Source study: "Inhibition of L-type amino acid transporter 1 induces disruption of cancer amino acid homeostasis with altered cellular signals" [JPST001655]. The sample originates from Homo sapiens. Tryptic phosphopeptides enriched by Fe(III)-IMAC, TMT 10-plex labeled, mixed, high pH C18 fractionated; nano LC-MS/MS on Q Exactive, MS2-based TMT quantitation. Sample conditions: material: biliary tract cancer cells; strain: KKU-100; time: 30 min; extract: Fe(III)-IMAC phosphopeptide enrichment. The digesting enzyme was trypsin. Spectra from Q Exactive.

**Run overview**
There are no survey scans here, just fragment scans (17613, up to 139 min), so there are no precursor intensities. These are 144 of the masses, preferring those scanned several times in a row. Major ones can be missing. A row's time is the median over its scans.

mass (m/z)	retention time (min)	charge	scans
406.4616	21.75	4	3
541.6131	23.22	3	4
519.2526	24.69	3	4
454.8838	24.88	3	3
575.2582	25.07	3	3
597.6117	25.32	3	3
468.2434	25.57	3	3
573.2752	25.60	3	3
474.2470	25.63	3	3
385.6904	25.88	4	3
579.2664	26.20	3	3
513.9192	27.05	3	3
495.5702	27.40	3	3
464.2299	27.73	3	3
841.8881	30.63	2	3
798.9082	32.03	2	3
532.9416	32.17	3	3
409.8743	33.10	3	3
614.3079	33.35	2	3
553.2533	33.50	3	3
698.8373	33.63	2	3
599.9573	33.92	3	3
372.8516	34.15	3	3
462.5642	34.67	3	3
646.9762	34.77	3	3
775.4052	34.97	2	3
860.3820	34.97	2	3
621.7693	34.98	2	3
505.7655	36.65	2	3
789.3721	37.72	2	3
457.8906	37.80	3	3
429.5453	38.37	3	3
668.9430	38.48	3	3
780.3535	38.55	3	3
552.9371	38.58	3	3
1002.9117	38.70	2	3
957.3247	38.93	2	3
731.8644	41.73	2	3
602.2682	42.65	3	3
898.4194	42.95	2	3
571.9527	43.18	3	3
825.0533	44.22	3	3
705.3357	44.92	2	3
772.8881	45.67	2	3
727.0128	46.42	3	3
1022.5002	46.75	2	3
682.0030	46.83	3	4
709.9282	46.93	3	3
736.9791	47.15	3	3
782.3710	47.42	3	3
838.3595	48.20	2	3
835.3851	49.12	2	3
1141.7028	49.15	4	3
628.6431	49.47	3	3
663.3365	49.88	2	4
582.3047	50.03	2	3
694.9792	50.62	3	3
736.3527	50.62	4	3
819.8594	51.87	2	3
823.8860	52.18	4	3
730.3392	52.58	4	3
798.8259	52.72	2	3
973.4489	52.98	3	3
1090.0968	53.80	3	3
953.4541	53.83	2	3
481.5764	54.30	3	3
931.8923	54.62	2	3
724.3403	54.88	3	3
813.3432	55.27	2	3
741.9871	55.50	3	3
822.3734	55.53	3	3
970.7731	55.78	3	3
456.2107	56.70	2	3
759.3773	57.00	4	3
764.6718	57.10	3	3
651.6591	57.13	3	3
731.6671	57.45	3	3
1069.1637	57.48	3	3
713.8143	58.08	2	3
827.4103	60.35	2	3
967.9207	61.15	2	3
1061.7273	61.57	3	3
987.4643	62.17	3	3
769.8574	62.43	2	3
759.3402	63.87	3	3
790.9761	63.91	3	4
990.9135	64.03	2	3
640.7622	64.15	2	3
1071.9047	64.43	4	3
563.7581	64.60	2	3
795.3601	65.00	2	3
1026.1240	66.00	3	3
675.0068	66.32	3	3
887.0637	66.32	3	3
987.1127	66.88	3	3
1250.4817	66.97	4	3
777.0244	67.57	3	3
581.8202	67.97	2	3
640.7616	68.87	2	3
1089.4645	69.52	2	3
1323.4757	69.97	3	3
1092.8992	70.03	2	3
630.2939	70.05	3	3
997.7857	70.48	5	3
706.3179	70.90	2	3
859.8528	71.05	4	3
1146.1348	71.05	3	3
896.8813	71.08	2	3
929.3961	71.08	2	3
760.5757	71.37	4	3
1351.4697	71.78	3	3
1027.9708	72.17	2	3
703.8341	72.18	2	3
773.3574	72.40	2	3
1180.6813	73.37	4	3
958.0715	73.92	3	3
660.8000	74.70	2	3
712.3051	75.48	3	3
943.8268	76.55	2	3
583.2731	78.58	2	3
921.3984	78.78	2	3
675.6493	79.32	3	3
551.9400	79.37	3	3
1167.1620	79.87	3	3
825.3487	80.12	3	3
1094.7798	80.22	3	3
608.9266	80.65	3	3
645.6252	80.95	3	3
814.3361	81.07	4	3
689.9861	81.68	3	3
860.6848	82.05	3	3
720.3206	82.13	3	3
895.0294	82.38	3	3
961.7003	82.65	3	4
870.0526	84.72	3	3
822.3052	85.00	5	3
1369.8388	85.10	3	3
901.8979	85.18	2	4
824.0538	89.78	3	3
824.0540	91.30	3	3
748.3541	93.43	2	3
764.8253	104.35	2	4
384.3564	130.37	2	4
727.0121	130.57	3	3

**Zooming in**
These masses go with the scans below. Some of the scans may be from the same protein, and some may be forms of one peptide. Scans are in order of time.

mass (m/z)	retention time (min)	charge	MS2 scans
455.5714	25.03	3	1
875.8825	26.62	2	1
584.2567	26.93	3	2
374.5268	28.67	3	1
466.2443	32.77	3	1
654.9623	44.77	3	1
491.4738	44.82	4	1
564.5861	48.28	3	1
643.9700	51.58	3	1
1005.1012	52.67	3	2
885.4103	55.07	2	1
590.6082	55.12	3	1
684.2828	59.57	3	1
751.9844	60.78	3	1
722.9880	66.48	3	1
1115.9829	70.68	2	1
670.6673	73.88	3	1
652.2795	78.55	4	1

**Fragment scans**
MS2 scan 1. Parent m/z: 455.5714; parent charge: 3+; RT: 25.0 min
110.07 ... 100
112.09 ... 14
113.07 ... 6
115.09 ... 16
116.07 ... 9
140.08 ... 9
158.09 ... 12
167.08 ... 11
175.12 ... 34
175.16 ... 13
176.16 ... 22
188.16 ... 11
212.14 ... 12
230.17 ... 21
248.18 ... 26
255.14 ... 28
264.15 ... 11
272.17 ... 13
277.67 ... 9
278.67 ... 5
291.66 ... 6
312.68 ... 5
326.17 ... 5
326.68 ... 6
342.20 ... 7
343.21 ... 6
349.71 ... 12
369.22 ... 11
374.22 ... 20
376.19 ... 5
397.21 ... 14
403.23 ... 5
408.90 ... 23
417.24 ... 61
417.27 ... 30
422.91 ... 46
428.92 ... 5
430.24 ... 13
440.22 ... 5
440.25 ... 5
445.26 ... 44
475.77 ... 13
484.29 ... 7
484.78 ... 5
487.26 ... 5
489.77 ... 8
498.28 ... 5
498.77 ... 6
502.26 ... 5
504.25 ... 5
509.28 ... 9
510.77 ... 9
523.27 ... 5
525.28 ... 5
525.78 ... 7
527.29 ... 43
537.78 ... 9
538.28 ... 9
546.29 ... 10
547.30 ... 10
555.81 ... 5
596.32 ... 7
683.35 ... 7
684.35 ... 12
Peptide candidates: {"[TMT6plex]-S[Phospho]RERPSAPR": "99%"}
From: NF-kappa-B-activating protein (NKAP, Q8N5F7)
Peak assignments:
| m/z | ion |
|---|---|
| 175.12 | y1 |
| 272.17 | y2 |
| 343.21 | y3 |
| 430.24 | y4 |
| 527.29 | y5 |
| 264.15 | y5^2 |
| 342.20 | y6^2 |
| 158.09 | y1-NH3 |
| 255.14 | y2-NH3 |
| 509.28 | y5-H2O |
| 475.77 | y8-H2O^2 |
| 498.28 | b7-H3PO4^2 |
| 525.28 | a2 |
| 422.91 | p-H3PO4^3 |
| 112.09 | imm R-NH3 |
| 230.17 | intact tag |
| 498.77 | b7-H3PO4^2+i |

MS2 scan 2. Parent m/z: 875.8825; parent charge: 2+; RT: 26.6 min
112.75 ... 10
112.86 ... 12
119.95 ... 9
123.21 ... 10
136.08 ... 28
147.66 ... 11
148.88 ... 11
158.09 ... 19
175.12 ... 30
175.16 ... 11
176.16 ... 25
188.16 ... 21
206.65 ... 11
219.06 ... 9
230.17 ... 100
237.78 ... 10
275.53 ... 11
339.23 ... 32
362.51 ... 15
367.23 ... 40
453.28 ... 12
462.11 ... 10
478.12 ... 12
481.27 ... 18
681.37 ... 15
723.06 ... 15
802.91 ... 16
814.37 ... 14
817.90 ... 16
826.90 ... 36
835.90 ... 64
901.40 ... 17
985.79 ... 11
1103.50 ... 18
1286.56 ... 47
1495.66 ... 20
Peptide candidates: {"[TMT6plex]-HNS[Phospho]TTSSTSSGGYR": "85%"}
From: Abl interactor 1 (ABI1, Q8IZP0)
Peak assignments:
| m/z | ion |
|---|---|
| 175.12 | y1 |
| 814.37 | y8 |
| 901.40 | y9 |
| 1103.50 | y11 |
| 367.23 | b1 |
| 481.27 | b2 |
| 158.09 | y1-NH3 |
| 1286.56 | y13-H3PO4 |
| 339.23 | a1 |
| 453.28 | a2 |
| 826.90 | p-H3PO4^2 |
| 136.08 | imm Y |
| 230.17 | intact tag |

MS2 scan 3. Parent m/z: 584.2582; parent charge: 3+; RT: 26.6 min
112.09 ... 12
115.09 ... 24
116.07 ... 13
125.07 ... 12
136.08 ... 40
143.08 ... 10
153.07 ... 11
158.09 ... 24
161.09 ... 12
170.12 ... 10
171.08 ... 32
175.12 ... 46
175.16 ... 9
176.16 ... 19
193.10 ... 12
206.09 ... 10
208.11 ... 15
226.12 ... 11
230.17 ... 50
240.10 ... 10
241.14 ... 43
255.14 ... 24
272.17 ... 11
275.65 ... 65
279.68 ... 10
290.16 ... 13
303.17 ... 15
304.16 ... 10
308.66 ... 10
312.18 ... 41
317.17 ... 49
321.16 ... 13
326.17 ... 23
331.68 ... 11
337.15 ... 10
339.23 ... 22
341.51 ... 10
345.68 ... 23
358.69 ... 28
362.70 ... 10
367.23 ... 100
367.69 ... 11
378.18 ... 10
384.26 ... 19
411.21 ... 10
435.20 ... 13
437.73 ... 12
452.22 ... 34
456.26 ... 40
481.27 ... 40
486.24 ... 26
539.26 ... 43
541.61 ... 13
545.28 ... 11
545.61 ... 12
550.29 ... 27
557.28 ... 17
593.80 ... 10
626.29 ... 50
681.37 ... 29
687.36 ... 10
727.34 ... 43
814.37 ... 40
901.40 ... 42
The same neutral mass as scan 2, at another charge and at about the same time. The peaks in common include that scan's b1, b2, y1, y8 and y9.
Peptide candidates: {"[TMT6plex]-HNS[Phospho]TTSSTSSGGYR": "95%"}
From: Abl interactor 1 (ABI1, Q8IZP0)
Peak assignments:
| m/z | ion |
|---|---|
| 175.12 | y1 |
| 452.22 | y4 |
| 539.26 | y5 |
| 626.29 | y6 |
| 727.34 | y7 |
| 814.37 | y8 |
| 901.40 | y9 |
| 367.23 | b1 |
| 481.27 | b2 |
| 241.14 | b2^2 |
| 158.09 | y1-NH3 |
| 321.16 | y2-NH3 |
| 378.18 | y3-NH3 |
| 435.20 | y4-NH3 |
| 550.29 | b3-H3PO4 |
| 275.65 | b3-H3PO4^2 |
| 326.17 | b4-H3PO4^2 |
| 339.23 | a1 |
| 112.09 | imm R-NH3 |
| 136.08 | imm Y |
| 230.17 | intact tag |

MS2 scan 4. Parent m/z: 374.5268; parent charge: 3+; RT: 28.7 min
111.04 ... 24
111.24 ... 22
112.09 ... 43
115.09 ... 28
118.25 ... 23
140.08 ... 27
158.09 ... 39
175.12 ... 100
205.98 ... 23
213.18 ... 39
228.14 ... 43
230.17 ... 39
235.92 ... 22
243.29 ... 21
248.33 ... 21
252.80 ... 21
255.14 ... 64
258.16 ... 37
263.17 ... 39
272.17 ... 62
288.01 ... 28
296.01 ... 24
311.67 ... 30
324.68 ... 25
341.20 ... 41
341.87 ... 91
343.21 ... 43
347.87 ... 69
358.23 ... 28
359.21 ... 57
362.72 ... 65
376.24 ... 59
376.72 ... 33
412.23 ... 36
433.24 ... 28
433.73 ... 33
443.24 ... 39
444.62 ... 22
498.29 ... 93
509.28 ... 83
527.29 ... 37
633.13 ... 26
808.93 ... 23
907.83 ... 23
Against scan 1, this peptide measures about 243.13 Da lighter. Recurring here: scan 1's y1, y2 and y3.
Peptide candidates: {"[TMT6plex]-ERPS[Phospho]APR": "99%"}
From: NF-kappa-B-activating protein (NKAP, Q8N5F7)
Peak assignments:
| m/z | ion |
|---|---|
| 175.12 | y1 |
| 272.17 | y2 |
| 343.21 | y3 |
| 359.21 | b1 |
| 258.16 | b2^2 |
| 158.09 | y1-NH3 |
| 255.14 | y2-NH3 |
| 412.23 | y4-H3PO4 |
| 509.28 | y5-H3PO4 |
| 498.29 | b2-NH3 |
| 341.20 | b4-H3PO4^2 |
| 376.72 | b5-H3PO4^2 |
| 341.87 | p-H3PO4^3 |
| 112.09 | imm R-NH3 |
| 230.17 | intact tag |

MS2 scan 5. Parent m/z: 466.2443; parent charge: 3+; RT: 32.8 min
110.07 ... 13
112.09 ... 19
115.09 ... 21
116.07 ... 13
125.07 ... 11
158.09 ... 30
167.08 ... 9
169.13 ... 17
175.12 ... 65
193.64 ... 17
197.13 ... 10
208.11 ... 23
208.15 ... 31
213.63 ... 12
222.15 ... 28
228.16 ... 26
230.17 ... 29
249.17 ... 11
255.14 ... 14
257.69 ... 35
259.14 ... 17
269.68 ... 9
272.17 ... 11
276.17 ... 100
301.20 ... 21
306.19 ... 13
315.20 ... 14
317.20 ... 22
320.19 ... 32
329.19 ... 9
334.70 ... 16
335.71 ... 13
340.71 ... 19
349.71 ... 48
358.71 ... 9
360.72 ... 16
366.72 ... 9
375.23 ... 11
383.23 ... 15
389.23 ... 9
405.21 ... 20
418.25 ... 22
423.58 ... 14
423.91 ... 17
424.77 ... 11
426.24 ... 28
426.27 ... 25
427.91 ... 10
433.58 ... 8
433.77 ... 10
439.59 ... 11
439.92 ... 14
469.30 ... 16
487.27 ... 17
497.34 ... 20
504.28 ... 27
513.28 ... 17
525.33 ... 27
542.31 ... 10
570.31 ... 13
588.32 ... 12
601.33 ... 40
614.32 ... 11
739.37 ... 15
Peptide candidates: {"[TMT6plex]-RGVSS[Phospho]PVETR": "85%", "[TMT6plex]-RGVS[Phospho]SPVETR": "15%"}
From: Protein bicaudal D homolog 1 (BICD1, Q96G01)
Peak assignments, taking the likeliest candidate:
| m/z | ion |
|---|---|
| 175.12 | y1 |
| 276.17 | y2 |
| 405.21 | y3 |
| 504.28 | y4 |
| 601.33 | y5 |
| 193.64 | b1^2 |
| 222.15 | b2^2 |
| 315.20 | b4^2 |
| 158.09 | y1-NH3 |
| 259.14 | y2-NH3 |
| 426.27 | b2-NH3 |
| 525.33 | b3-NH3 |
| 306.19 | b4-H2O^2 |
| 349.71 | b5-H3PO4^2 |
| 433.58 | p-H3PO4^3 |
| 112.09 | imm R-NH3 |
| 230.17 | intact tag |

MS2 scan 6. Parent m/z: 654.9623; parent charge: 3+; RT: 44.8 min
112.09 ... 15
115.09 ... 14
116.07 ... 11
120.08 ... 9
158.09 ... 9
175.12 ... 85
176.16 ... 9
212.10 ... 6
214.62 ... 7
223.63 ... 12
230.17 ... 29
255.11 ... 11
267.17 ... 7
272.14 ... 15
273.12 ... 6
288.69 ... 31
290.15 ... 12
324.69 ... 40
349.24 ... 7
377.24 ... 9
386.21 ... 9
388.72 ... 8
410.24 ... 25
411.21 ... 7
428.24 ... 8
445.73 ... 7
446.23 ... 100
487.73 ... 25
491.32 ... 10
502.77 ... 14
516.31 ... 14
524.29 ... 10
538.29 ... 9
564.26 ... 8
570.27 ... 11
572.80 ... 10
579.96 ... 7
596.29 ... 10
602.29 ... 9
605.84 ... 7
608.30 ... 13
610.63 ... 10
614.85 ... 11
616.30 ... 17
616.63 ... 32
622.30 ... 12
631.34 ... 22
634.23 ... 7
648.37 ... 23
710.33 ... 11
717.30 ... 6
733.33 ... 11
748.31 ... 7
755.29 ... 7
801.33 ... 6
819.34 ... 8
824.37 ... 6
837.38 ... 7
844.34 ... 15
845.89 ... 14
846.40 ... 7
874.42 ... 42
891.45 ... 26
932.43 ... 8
Peptide candidates: {"[TMT6plex]-FRDQDLAS[Phospho]C[Carbamidomethyl]DRDR": "99%"}
From: Putative RNA-binding protein Luc7-like 2 (LUC7L2, Q9Y383)
Peak assignments:
| m/z | ion |
|---|---|
| 175.12 | y1 |
| 290.15 | y2 |
| 223.63 | y3^2 |
| 377.24 | b1 |
| 267.17 | b2^2 |
| 648.37 | b3 |
| 324.69 | b3^2 |
| 388.72 | b4^2 |
| 891.45 | b5 |
| 446.23 | b5^2 |
| 502.77 | b6^2 |
| 538.29 | b7^2 |
| 158.09 | y1-NH3 |
| 272.14 | y2-H2O |
| 273.12 | y2-NH3 |
| 428.24 | y3-H2O |
| 214.62 | y3-H2O^2 |
| 487.73 | y8-H3PO4^2 |
| 516.31 | b2-NH3 |
| 631.34 | b3-NH3 |
| 874.42 | b5-NH3 |
| 572.80 | b8-H3PO4^2 |
| 710.33 | b10-H3PO4^2 |
| 845.89 | b12-H3PO4^2 |
| 349.24 | a1 |
| 622.30 | p-H3PO4^3 |
| 112.09 | imm R-NH3 |
| 120.08 | imm F |
| 230.17 | intact tag |

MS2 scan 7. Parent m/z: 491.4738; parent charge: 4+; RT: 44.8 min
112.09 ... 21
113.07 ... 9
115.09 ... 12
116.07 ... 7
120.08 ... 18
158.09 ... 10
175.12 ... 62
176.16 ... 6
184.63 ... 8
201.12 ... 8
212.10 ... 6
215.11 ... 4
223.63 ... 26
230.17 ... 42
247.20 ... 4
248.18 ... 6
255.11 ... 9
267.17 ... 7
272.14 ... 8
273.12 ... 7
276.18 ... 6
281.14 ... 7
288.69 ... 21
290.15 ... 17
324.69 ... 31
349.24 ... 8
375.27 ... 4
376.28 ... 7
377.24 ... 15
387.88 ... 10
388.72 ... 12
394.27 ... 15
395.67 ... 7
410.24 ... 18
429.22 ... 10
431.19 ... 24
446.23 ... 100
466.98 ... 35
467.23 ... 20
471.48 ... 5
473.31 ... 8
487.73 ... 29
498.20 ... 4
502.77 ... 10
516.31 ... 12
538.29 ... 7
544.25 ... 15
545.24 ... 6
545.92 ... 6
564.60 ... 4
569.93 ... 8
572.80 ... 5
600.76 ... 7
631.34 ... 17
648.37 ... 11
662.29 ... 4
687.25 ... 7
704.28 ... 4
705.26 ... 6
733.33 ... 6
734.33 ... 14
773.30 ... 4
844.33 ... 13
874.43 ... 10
The same neutral mass as scan 6, at another charge and at about the same time. The peaks in common include that scan's b3^2, b4^2, b5^2, b6^2, b7^2, y1, y2 and y3^2.
Peptide candidates: {"[TMT6plex]-FRDQDLAS[Phospho]C[Carbamidomethyl]DRDR": "99%"}
From: Putative RNA-binding protein Luc7-like 2 (LUC7L2, Q9Y383)
Peak assignments:
| m/z | ion |
|---|---|
| 175.12 | y1 |
| 290.15 | y2 |
| 223.63 | y3^2 |
| 281.14 | y4^2 |
| 377.24 | b1 |
| 267.17 | b2^2 |
| 648.37 | b3 |
| 324.69 | b3^2 |
| 388.72 | b4^2 |
| 446.23 | b5^2 |
| 502.77 | b6^2 |
| 538.29 | b7^2 |
| 158.09 | y1-NH3 |
| 272.14 | y2-H2O |
| 273.12 | y2-NH3 |
| 429.22 | y3-NH3 |
| 215.11 | y3-NH3^2 |
| 544.25 | y4-NH3 |
| 704.28 | y5-NH3 |
| 395.67 | y6-H3PO4^2 |
| 431.19 | y7-H3PO4^2 |
| 487.73 | y8-H3PO4^2 |
| 545.24 | y9-H3PO4^2 |
| 516.31 | b2-NH3 |
| 631.34 | b3-NH3 |
| 874.43 | b5-NH3 |
| 572.80 | b8-H3PO4^2 |
| 349.24 | a1 |
| 466.98 | p-H3PO4^4 |
| 112.09 | imm R-NH3 |
| 120.08 | imm F |
| 230.17 | intact tag |
| 467.23 | p-H3PO4^4+i |

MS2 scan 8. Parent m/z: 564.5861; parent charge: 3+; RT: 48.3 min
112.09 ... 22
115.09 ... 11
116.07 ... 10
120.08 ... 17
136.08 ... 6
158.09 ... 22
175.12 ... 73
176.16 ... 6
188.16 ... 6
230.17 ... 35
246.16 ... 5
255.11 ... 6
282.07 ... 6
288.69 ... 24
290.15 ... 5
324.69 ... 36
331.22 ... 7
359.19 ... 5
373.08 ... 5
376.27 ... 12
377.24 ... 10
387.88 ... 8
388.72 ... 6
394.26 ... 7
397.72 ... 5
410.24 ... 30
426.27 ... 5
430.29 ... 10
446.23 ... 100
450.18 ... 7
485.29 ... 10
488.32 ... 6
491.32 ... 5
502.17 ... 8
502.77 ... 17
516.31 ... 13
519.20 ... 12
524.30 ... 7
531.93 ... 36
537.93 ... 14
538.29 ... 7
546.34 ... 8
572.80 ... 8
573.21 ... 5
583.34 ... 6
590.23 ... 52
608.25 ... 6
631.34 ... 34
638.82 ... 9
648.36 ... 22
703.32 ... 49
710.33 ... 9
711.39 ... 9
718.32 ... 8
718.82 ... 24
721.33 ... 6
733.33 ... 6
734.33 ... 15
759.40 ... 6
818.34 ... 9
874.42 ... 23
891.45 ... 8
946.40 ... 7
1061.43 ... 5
Compared with scan 6, the neutral mass is about 271.13 Da lighter. Shared peaks include scan 6's b3^2, b4^2, b5, b5^2, b6^2, b7^2, y1 and y2.
Peptide candidates: {"[TMT6plex]-FRDQDLAS[Phospho]C[Carbamidomethyl]DR": "99%"}
From: Putative RNA-binding protein Luc7-like 2 (LUC7L2, Q9Y383)
Peak assignments:
| m/z | ion |
|---|---|
| 175.12 | y1 |
| 290.15 | y2 |
| 450.18 | y3 |
| 377.24 | b1 |
| 648.36 | b3 |
| 324.69 | b3^2 |
| 388.72 | b4^2 |
| 891.45 | b5 |
| 446.23 | b5^2 |
| 502.77 | b6^2 |
| 538.29 | b7^2 |
| 158.09 | y1-NH3 |
| 519.20 | y4-H3PO4 |
| 590.23 | y5-H3PO4 |
| 703.32 | y6-H3PO4 |
| 818.34 | y7-H3PO4 |
| 946.40 | y8-H3PO4 |
| 1061.43 | y9-H3PO4 |
| 516.31 | b2-NH3 |
| 631.34 | b3-NH3 |
| 759.40 | b4-NH3 |
| 874.42 | b5-NH3 |
| 572.80 | b8-H3PO4^2 |
| 710.33 | b10-H3PO4^2 |
| 531.93 | p-H3PO4^3 |
| 112.09 | imm R-NH3 |
| 120.08 | imm F |
| 230.17 | intact tag |

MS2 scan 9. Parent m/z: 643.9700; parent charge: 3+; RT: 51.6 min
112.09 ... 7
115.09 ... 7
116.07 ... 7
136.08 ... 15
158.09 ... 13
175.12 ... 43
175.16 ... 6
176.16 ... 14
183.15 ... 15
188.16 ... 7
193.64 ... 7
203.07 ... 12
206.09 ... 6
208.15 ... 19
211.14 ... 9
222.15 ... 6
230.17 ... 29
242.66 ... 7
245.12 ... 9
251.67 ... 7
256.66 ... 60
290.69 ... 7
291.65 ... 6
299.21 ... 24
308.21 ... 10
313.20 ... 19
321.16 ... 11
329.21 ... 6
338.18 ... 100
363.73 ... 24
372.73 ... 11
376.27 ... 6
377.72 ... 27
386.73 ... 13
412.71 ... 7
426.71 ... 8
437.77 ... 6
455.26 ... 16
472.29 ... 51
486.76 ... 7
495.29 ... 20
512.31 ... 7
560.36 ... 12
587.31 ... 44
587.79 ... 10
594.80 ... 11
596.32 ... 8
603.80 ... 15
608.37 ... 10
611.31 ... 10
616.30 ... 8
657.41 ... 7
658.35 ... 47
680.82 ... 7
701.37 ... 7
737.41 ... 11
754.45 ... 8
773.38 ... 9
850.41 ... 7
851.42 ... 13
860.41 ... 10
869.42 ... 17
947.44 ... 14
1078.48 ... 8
Peptide candidates: {"[TMT6plex]-RGS[Phospho]LEMSSDGEPLSR": "99%"}
From: Zinc finger protein AEBP2 (AEBP2, Q6ZN18)
Peak assignments:
| m/z | ion |
|---|---|
| 175.12 | y1 |
| 472.29 | y4 |
| 658.35 | y6 |
| 773.38 | y7 |
| 860.41 | y8 |
| 947.44 | y9 |
| 1078.48 | y10 |
| 193.64 | b1^2 |
| 222.15 | b2^2 |
| 426.71 | b5^2 |
| 158.09 | y1-NH3 |
| 245.12 | y2-NH3 |
| 455.26 | y4-NH3 |
| 512.31 | b3-H3PO4 |
| 256.66 | b3-H3PO4^2 |
| 313.20 | b4-H3PO4^2 |
| 754.45 | b5-H3PO4 |
| 377.72 | b5-H3PO4^2 |
| 486.76 | b7-H3PO4^2 |
| 587.79 | b9-H3PO4^2 |
| 616.30 | b10-H3PO4^2 |
| 680.82 | b11-H3PO4^2 |
| 611.31 | p-H3PO4^3 |
| 183.15 | int(PL-CO) |
| 203.07 | int(SD) |
| 211.14 | int(PL) |
| 112.09 | imm R-NH3 |
| 230.17 | intact tag |

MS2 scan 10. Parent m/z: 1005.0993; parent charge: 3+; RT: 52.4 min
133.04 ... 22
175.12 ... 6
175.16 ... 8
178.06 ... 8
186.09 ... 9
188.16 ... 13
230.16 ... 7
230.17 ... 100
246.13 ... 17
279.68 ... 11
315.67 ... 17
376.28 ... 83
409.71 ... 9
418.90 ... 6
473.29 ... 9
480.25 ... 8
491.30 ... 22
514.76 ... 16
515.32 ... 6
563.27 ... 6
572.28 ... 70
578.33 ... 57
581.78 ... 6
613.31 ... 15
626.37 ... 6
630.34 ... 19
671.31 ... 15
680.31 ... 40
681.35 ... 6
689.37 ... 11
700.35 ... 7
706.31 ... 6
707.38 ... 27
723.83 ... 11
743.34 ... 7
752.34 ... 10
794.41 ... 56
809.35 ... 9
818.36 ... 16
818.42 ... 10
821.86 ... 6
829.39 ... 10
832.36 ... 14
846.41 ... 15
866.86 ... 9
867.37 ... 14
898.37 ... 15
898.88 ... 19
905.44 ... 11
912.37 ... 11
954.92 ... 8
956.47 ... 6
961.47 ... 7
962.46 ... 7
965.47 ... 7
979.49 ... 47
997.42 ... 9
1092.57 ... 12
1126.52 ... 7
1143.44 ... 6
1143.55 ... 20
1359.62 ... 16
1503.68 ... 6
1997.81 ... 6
Peptide candidates: {"[TMT6plex]-ERDSELS[Phospho]DTDSGC[Carbamidomethyl]C[Carbamidomethyl]LGQSESDK[TMT6plex]": "99%"}
From: E3 ubiquitin-protein ligase UHRF1 (UHRF1, Q96T88)
Peak assignments:
| m/z | ion |
|---|---|
| 376.28 | y1 |
| 491.30 | y2 |
| 578.33 | y3 |
| 707.38 | y4 |
| 794.41 | y5 |
| 979.49 | y7 |
| 1092.57 | y8 |
| 515.32 | b2 |
| 630.34 | b3 |
| 315.67 | b3^2 |
| 846.41 | b5 |
| 480.25 | b6^2 |
| 473.29 | y2-H2O |
| 689.37 | y4-H2O |
| 905.44 | y6-NH3 |
| 961.47 | y7-H2O |
| 962.46 | y7-NH3 |
| 613.31 | b3-NH3 |
| 700.35 | b4-NH3 |
| 829.39 | b5-NH3 |
| 514.76 | b7-H3PO4^2 |
| 1143.55 | b8-H3PO4 |
| 572.28 | b8-H3PO4^2 |
| 1359.62 | b10-H3PO4 |
| 680.31 | b10-H3PO4^2 |
| 723.83 | b11-H3PO4^2 |
| 1503.68 | b12-H3PO4 |
| 752.34 | b12-H3PO4^2 |
| 832.36 | b13-H3PO4^2 |
| 912.37 | b14-H3PO4^2 |
| 997.42 | b16-H3PO4^2 |
| 818.42 | a5 |
| 186.09 | int(GQ) |
| 133.04 | imm C(cam) |
| 230.17 | intact tag |

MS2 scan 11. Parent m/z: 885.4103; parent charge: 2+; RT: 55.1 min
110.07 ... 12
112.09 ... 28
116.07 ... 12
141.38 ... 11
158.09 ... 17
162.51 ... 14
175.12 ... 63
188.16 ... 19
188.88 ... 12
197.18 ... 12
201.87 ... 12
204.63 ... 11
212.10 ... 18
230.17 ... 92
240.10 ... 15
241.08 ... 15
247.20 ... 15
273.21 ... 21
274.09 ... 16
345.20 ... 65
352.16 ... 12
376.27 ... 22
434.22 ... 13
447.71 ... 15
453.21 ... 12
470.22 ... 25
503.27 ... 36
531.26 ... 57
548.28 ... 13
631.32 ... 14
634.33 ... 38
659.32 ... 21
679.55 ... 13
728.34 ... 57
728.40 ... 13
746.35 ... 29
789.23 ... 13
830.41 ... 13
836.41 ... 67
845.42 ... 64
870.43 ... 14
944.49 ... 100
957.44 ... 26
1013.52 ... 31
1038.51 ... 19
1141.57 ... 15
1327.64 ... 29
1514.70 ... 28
Peptide candidates: {"[TMT6plex]-DGEQS[Phospho]PNVSLMQR": "99%"}
From: DDB1- and CUL4-associated factor 6 (DCAF6, Q58WW2)
Peak assignments:
| m/z | ion |
|---|---|
| 175.12 | y1 |
| 434.22 | y3 |
| 634.33 | y5 |
| 944.49 | y8 |
| 345.20 | b1 |
| 531.26 | b3 |
| 659.32 | b4 |
| 158.09 | y1-NH3 |
| 830.41 | y7-NH3 |
| 1013.52 | y9-H3PO4 |
| 1141.57 | y10-H3PO4 |
| 1327.64 | y12-H3PO4 |
| 728.34 | b5-H3PO4 |
| 1038.51 | b8-H3PO4 |
| 503.27 | a3 |
| 631.32 | a4 |
| 836.41 | p-H3PO4^2 |
| 212.10 | int(PN) |
| 112.09 | imm R-NH3 |
| 230.17 | intact tag |

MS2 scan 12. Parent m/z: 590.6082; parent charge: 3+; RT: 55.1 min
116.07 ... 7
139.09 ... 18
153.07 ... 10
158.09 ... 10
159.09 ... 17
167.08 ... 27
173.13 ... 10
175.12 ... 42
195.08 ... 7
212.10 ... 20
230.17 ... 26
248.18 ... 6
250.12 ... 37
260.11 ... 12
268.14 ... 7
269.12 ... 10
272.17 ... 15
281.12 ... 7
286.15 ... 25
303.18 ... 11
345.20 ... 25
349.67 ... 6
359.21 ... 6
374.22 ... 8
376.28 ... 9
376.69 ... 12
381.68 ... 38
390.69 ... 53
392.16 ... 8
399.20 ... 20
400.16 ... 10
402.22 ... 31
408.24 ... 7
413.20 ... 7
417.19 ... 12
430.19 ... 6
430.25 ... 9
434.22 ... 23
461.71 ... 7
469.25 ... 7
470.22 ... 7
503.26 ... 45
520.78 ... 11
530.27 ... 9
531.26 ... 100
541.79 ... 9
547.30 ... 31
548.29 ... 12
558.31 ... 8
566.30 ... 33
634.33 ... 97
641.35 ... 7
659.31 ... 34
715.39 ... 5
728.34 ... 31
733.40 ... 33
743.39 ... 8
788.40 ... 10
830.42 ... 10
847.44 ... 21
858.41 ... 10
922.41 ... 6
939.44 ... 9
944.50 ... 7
The same neutral mass as scan 11, at another charge and at about the same time. The peaks in common include that scan's b1, b3, b4, y1, y3, y5 and y8.
Peptide candidates: {"[TMT6plex]-DGEQS[Phospho]PNVSLMQR": "99%"}
From: DDB1- and CUL4-associated factor 6 (DCAF6, Q58WW2)
Peak assignments:
| m/z | ion |
|---|---|
| 175.12 | y1 |
| 303.18 | y2 |
| 434.22 | y3 |
| 547.30 | y4 |
| 634.33 | y5 |
| 733.40 | y6 |
| 847.44 | y7 |
| 944.50 | y8 |
| 345.20 | b1 |
| 402.22 | b2 |
| 531.26 | b3 |
| 659.31 | b4 |
| 158.09 | y1-NH3 |
| 286.15 | y2-NH3 |
| 417.19 | y3-NH3 |
| 530.27 | y4-NH3 |
| 715.39 | y6-H2O |
| 830.42 | y7-NH3 |
| 728.34 | b5-H3PO4 |
| 939.44 | b7-H3PO4 |
| 374.22 | a2 |
| 503.26 | a3 |
| 212.10 | int(PN) |
| 260.11 | int(MQ) |
| 230.17 | intact tag |

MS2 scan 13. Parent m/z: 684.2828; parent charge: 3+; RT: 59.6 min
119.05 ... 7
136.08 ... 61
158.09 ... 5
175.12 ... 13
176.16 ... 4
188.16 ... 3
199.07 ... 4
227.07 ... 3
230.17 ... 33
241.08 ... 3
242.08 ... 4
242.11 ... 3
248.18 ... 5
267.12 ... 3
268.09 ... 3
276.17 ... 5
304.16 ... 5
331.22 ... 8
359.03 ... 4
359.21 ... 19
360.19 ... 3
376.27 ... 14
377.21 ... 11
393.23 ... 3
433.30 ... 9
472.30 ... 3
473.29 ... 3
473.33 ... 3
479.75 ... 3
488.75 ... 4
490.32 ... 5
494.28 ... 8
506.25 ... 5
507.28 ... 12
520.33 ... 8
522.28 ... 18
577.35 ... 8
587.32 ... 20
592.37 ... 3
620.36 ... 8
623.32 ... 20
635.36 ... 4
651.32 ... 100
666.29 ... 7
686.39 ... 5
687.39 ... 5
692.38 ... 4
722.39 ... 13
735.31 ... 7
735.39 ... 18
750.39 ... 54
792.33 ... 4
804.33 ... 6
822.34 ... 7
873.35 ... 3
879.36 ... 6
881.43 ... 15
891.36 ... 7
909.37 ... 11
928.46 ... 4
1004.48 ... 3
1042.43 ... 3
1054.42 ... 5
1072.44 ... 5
Peptide candidates: {"[TMT6plex]-EYEVMYSSS[Phospho]C[Carbamidomethyl]ETTR": "80%", "[TMT6plex]-EYEVMYSS[Phospho]SC[Carbamidomethyl]ETTR": "15%"}
From: La-related protein 4 (LARP4, Q71RC2)
Peak assignments, taking the likeliest candidate:
| m/z | ion |
|---|---|
| 175.12 | y1 |
| 276.17 | y2 |
| 377.21 | y3 |
| 506.25 | y4 |
| 666.29 | y5 |
| 359.21 | b1 |
| 522.28 | b2 |
| 651.32 | b3 |
| 750.39 | b4 |
| 881.43 | b5 |
| 158.09 | y1-NH3 |
| 360.19 | y3-NH3 |
| 735.31 | y6-H3PO4 |
| 822.34 | y7-H3PO4 |
| 909.37 | y8-H3PO4 |
| 1072.44 | y9-H3PO4 |
| 331.22 | a1 |
| 494.28 | a2 |
| 623.32 | a3 |
| 722.39 | a4 |
| 136.08 | imm Y |
| 230.17 | intact tag |

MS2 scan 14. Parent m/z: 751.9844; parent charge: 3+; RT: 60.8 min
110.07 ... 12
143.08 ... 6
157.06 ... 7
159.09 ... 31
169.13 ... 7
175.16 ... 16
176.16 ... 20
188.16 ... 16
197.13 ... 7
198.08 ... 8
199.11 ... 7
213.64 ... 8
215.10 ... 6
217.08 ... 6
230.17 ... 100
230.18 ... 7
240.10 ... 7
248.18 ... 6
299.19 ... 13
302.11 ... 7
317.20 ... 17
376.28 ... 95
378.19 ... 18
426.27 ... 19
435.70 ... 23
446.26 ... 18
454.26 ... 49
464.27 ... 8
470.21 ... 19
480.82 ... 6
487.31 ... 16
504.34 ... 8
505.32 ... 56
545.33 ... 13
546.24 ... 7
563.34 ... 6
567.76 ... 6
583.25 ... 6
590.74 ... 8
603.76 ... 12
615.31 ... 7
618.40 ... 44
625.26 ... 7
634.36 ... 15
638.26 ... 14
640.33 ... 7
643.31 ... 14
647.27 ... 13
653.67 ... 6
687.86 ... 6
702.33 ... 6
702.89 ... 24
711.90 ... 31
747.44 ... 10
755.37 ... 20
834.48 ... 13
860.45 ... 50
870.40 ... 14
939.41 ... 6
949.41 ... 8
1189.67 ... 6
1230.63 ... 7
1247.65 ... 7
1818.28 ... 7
Peptide candidates: {"[TMT6plex]-SHWDDS[Phospho]TS[Phospho]DSELEK[TMT6plex]": "60%", "[TMT6plex]-SHWDDS[Phospho]T[Phospho]SDSELEK[TMT6plex]": "35%"}
From: Microtubule-associated protein 1A (MAP1A, P78559)
Peak assignments, taking the likeliest candidate:
| m/z | ion |
|---|---|
| 376.28 | y1 |
| 505.32 | y2 |
| 618.40 | y3 |
| 747.44 | y4 |
| 834.48 | y5 |
| 317.20 | b1 |
| 454.26 | b2 |
| 640.33 | b3 |
| 755.37 | b4 |
| 378.19 | b4^2 |
| 870.40 | b5 |
| 435.70 | b5^2 |
| 487.31 | y2-H2O |
| 939.41 | b6-H3PO4 |
| 470.21 | b6-H3PO4^2 |
| 426.27 | a2 |
| 217.08 | int(SE) |
| 302.11 | int(WD) |
| 110.07 | imm H |
| 159.09 | imm W |
| 230.17 | intact tag |

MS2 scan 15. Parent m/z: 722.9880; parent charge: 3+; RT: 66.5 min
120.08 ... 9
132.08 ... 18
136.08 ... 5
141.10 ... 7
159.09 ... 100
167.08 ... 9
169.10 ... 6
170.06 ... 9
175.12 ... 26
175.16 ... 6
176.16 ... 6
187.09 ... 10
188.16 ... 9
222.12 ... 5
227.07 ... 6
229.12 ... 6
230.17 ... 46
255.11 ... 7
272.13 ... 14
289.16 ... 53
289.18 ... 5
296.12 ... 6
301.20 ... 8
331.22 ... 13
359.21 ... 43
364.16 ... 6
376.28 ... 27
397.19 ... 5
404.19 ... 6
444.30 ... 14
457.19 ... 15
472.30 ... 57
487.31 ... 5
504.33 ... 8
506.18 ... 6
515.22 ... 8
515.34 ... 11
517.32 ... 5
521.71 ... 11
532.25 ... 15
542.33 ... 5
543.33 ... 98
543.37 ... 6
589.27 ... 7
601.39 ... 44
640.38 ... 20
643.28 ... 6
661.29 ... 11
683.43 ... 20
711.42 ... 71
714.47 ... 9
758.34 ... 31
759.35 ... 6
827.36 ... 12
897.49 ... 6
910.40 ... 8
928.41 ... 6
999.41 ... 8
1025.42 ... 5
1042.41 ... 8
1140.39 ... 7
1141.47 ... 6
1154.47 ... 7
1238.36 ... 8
Peptide candidates: {"[TMT6plex]-ELAPAWEDTS[Phospho]PEQDNR": "95%", "[TMT6plex]-ELAPAWEDT[Phospho]SPEQDNR": "5%"}
From: Microtubule-associated protein 1A (MAP1A, P78559)
Peak assignments, taking the likeliest candidate:
| m/z | ion |
|---|---|
| 175.12 | y1 |
| 289.16 | y2 |
| 404.19 | y3 |
| 532.25 | y4 |
| 661.29 | y5 |
| 758.34 | y6 |
| 359.21 | b1 |
| 472.30 | b2 |
| 543.33 | b3 |
| 640.38 | b4 |
| 711.42 | b5 |
| 897.49 | b6 |
| 272.13 | y2-NH3 |
| 515.22 | y4-NH3 |
| 643.28 | y5-H2O |
| 827.36 | y7-H3PO4 |
| 928.41 | y8-H3PO4 |
| 331.22 | a1 |
| 444.30 | a2 |
| 515.34 | a3 |
| 683.43 | a5 |
| 141.10 | int(AP-CO) |
| 169.10 | int(AP) |
| 159.09 | imm W |
| 230.17 | intact tag |

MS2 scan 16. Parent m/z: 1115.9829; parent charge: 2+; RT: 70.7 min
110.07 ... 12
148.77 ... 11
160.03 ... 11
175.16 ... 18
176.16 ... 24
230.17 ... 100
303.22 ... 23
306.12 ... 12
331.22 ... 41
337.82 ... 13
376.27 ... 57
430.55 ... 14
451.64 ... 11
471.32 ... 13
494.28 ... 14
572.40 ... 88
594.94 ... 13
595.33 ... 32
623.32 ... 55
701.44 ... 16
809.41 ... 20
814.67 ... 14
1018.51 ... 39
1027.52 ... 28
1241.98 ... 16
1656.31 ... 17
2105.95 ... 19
Peptide candidates: {"[TMT6plex]-TYEWS[Phospho]S[Phospho]EEEEPVK[TMT6plex]": "99%"}
From: Atlastin-1 (ATL1, Q8WXF7)
Peak assignments:
| m/z | ion |
|---|---|
| 376.27 | y1 |
| 572.40 | y3 |
| 701.44 | y4 |
| 331.22 | b1 |
| 494.28 | b2 |
| 623.32 | b3 |
| 809.41 | b4 |
| 303.22 | a1 |
| 595.33 | a3 |
| 230.17 | intact tag |

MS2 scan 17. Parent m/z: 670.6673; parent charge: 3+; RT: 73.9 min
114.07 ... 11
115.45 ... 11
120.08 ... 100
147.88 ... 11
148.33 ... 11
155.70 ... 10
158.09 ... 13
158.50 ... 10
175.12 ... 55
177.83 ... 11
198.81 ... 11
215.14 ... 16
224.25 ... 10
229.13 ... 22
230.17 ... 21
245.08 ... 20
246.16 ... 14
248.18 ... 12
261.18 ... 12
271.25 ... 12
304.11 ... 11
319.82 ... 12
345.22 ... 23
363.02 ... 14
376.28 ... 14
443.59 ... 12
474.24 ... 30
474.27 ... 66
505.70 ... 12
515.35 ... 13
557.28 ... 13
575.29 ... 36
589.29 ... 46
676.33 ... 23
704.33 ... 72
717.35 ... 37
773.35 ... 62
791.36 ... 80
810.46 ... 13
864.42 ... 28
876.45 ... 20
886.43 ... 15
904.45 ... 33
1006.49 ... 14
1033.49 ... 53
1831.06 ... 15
Peptide candidates: no reliable match

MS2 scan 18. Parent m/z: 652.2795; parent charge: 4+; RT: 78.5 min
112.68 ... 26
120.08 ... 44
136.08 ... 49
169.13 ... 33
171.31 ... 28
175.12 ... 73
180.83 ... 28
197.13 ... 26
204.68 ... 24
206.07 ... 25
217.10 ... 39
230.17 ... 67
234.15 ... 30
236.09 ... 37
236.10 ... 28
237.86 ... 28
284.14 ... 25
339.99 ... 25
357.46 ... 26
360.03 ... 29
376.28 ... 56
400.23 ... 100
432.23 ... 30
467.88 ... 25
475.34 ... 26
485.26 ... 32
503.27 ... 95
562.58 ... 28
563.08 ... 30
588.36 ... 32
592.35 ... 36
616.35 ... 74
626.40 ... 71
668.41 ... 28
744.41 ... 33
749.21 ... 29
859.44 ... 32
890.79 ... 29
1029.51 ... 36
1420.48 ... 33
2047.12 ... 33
Peptide candidates: {"[TMT6plex]-DSALQDT[Phospho]DDS[Phospho]DDDPVLIPGAR with an M+2 precursor": "90%"}
From: DDB1- and CUL4-associated factor 6 (DCAF6, Q58WW2)
Peak assignments:
| m/z | ion |
|---|---|
| 175.12 | y1 |
| 400.23 | y4 |
| 626.40 | y6 |
| 432.23 | b2 |
| 503.27 | b3 |
| 616.35 | b4 |
| 744.41 | b5 |
| 859.44 | b6 |
| 485.26 | b3-H2O |
| 1420.48 | b10-NH3 |
| 588.36 | a4 |
| 230.17 | intact tag |

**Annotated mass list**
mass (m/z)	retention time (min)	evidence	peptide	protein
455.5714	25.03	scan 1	[TMT6plex]-S[Phospho]RERPSAPR	NKAP
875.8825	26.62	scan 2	[TMT6plex]-HNS[Phospho]TTSSTSSGGYR	ABI1
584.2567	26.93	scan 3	[TMT6plex]-HNS[Phospho]TTSSTSSGGYR	ABI1
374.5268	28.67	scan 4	[TMT6plex]-ERPS[Phospho]APR	NKAP
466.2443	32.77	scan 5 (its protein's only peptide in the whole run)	[TMT6plex]-RGVSS[Phospho]PVETR (site uncertain)	BICD1 (rests on one peptide)
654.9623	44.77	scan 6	[TMT6plex]-FRDQDLAS[Phospho]C[Carbamidomethyl]DRDR	LUC7L2
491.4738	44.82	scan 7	[TMT6plex]-FRDQDLAS[Phospho]C[Carbamidomethyl]DRDR	LUC7L2
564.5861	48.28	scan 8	[TMT6plex]-FRDQDLAS[Phospho]C[Carbamidomethyl]DR	LUC7L2
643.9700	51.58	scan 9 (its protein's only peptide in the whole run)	[TMT6plex]-RGS[Phospho]LEMSSDGEPLSR	AEBP2 (rests on one peptide)
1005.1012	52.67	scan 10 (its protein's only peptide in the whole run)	[TMT6plex]-ERDSELS[Phospho]DTDSGC[Carbamidomethyl]C[Carbamidomethyl]LGQSESDK[TMT6plex]	UHRF1 (rests on one peptide)
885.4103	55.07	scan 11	[TMT6plex]-DGEQS[Phospho]PNVSLMQR	DCAF6
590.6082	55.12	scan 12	[TMT6plex]-DGEQS[Phospho]PNVSLMQR	DCAF6
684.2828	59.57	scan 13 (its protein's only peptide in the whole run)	[TMT6plex]-EYEVMYSSS[Phospho]C[Carbamidomethyl]ETTR (site uncertain)	LARP4 (rests on one peptide)
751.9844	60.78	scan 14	[TMT6plex]-SHWDDS[Phospho]TS[Phospho]DSELEK[TMT6plex] (site uncertain)	MAP1A
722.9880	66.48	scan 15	[TMT6plex]-ELAPAWEDTS[Phospho]PEQDNR (site uncertain)	MAP1A
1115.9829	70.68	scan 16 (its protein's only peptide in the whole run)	[TMT6plex]-TYEWS[Phospho]S[Phospho]EEEEPVK[TMT6plex]	ATL1 (rests on one peptide)
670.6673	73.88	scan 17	not assigned	-
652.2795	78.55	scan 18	[TMT6plex]-DSALQDT[Phospho]DDS[Phospho]DDDPVLIPGAR with an M+2 precursor	DCAF6

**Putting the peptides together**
- Scans 1 and 4: 2 peptides of NF-kappa-B-activating protein (NKAP, Q8N5F7). These scans cover residues 80-88 of its 415 residues.
- Scans 6, 7 and 8: 2 peptides of Putative RNA-binding protein Luc7-like 2 (LUC7L2, Q9Y383). These scans cover residues 340-352 of its 392 residues.
- Scans 11, 12 and 18: 2 peptides of DDB1- and CUL4-associated factor 6 (DCAF6, Q58WW2). These scans cover residues 332-344 and 648-668 of its 860 residues.
- Scans 14 and 15: 2 peptides of Microtubule-associated protein 1A (MAP1A, P78559). These scans cover residues 1666-1681 and 2099-2112 of its 2803 residues.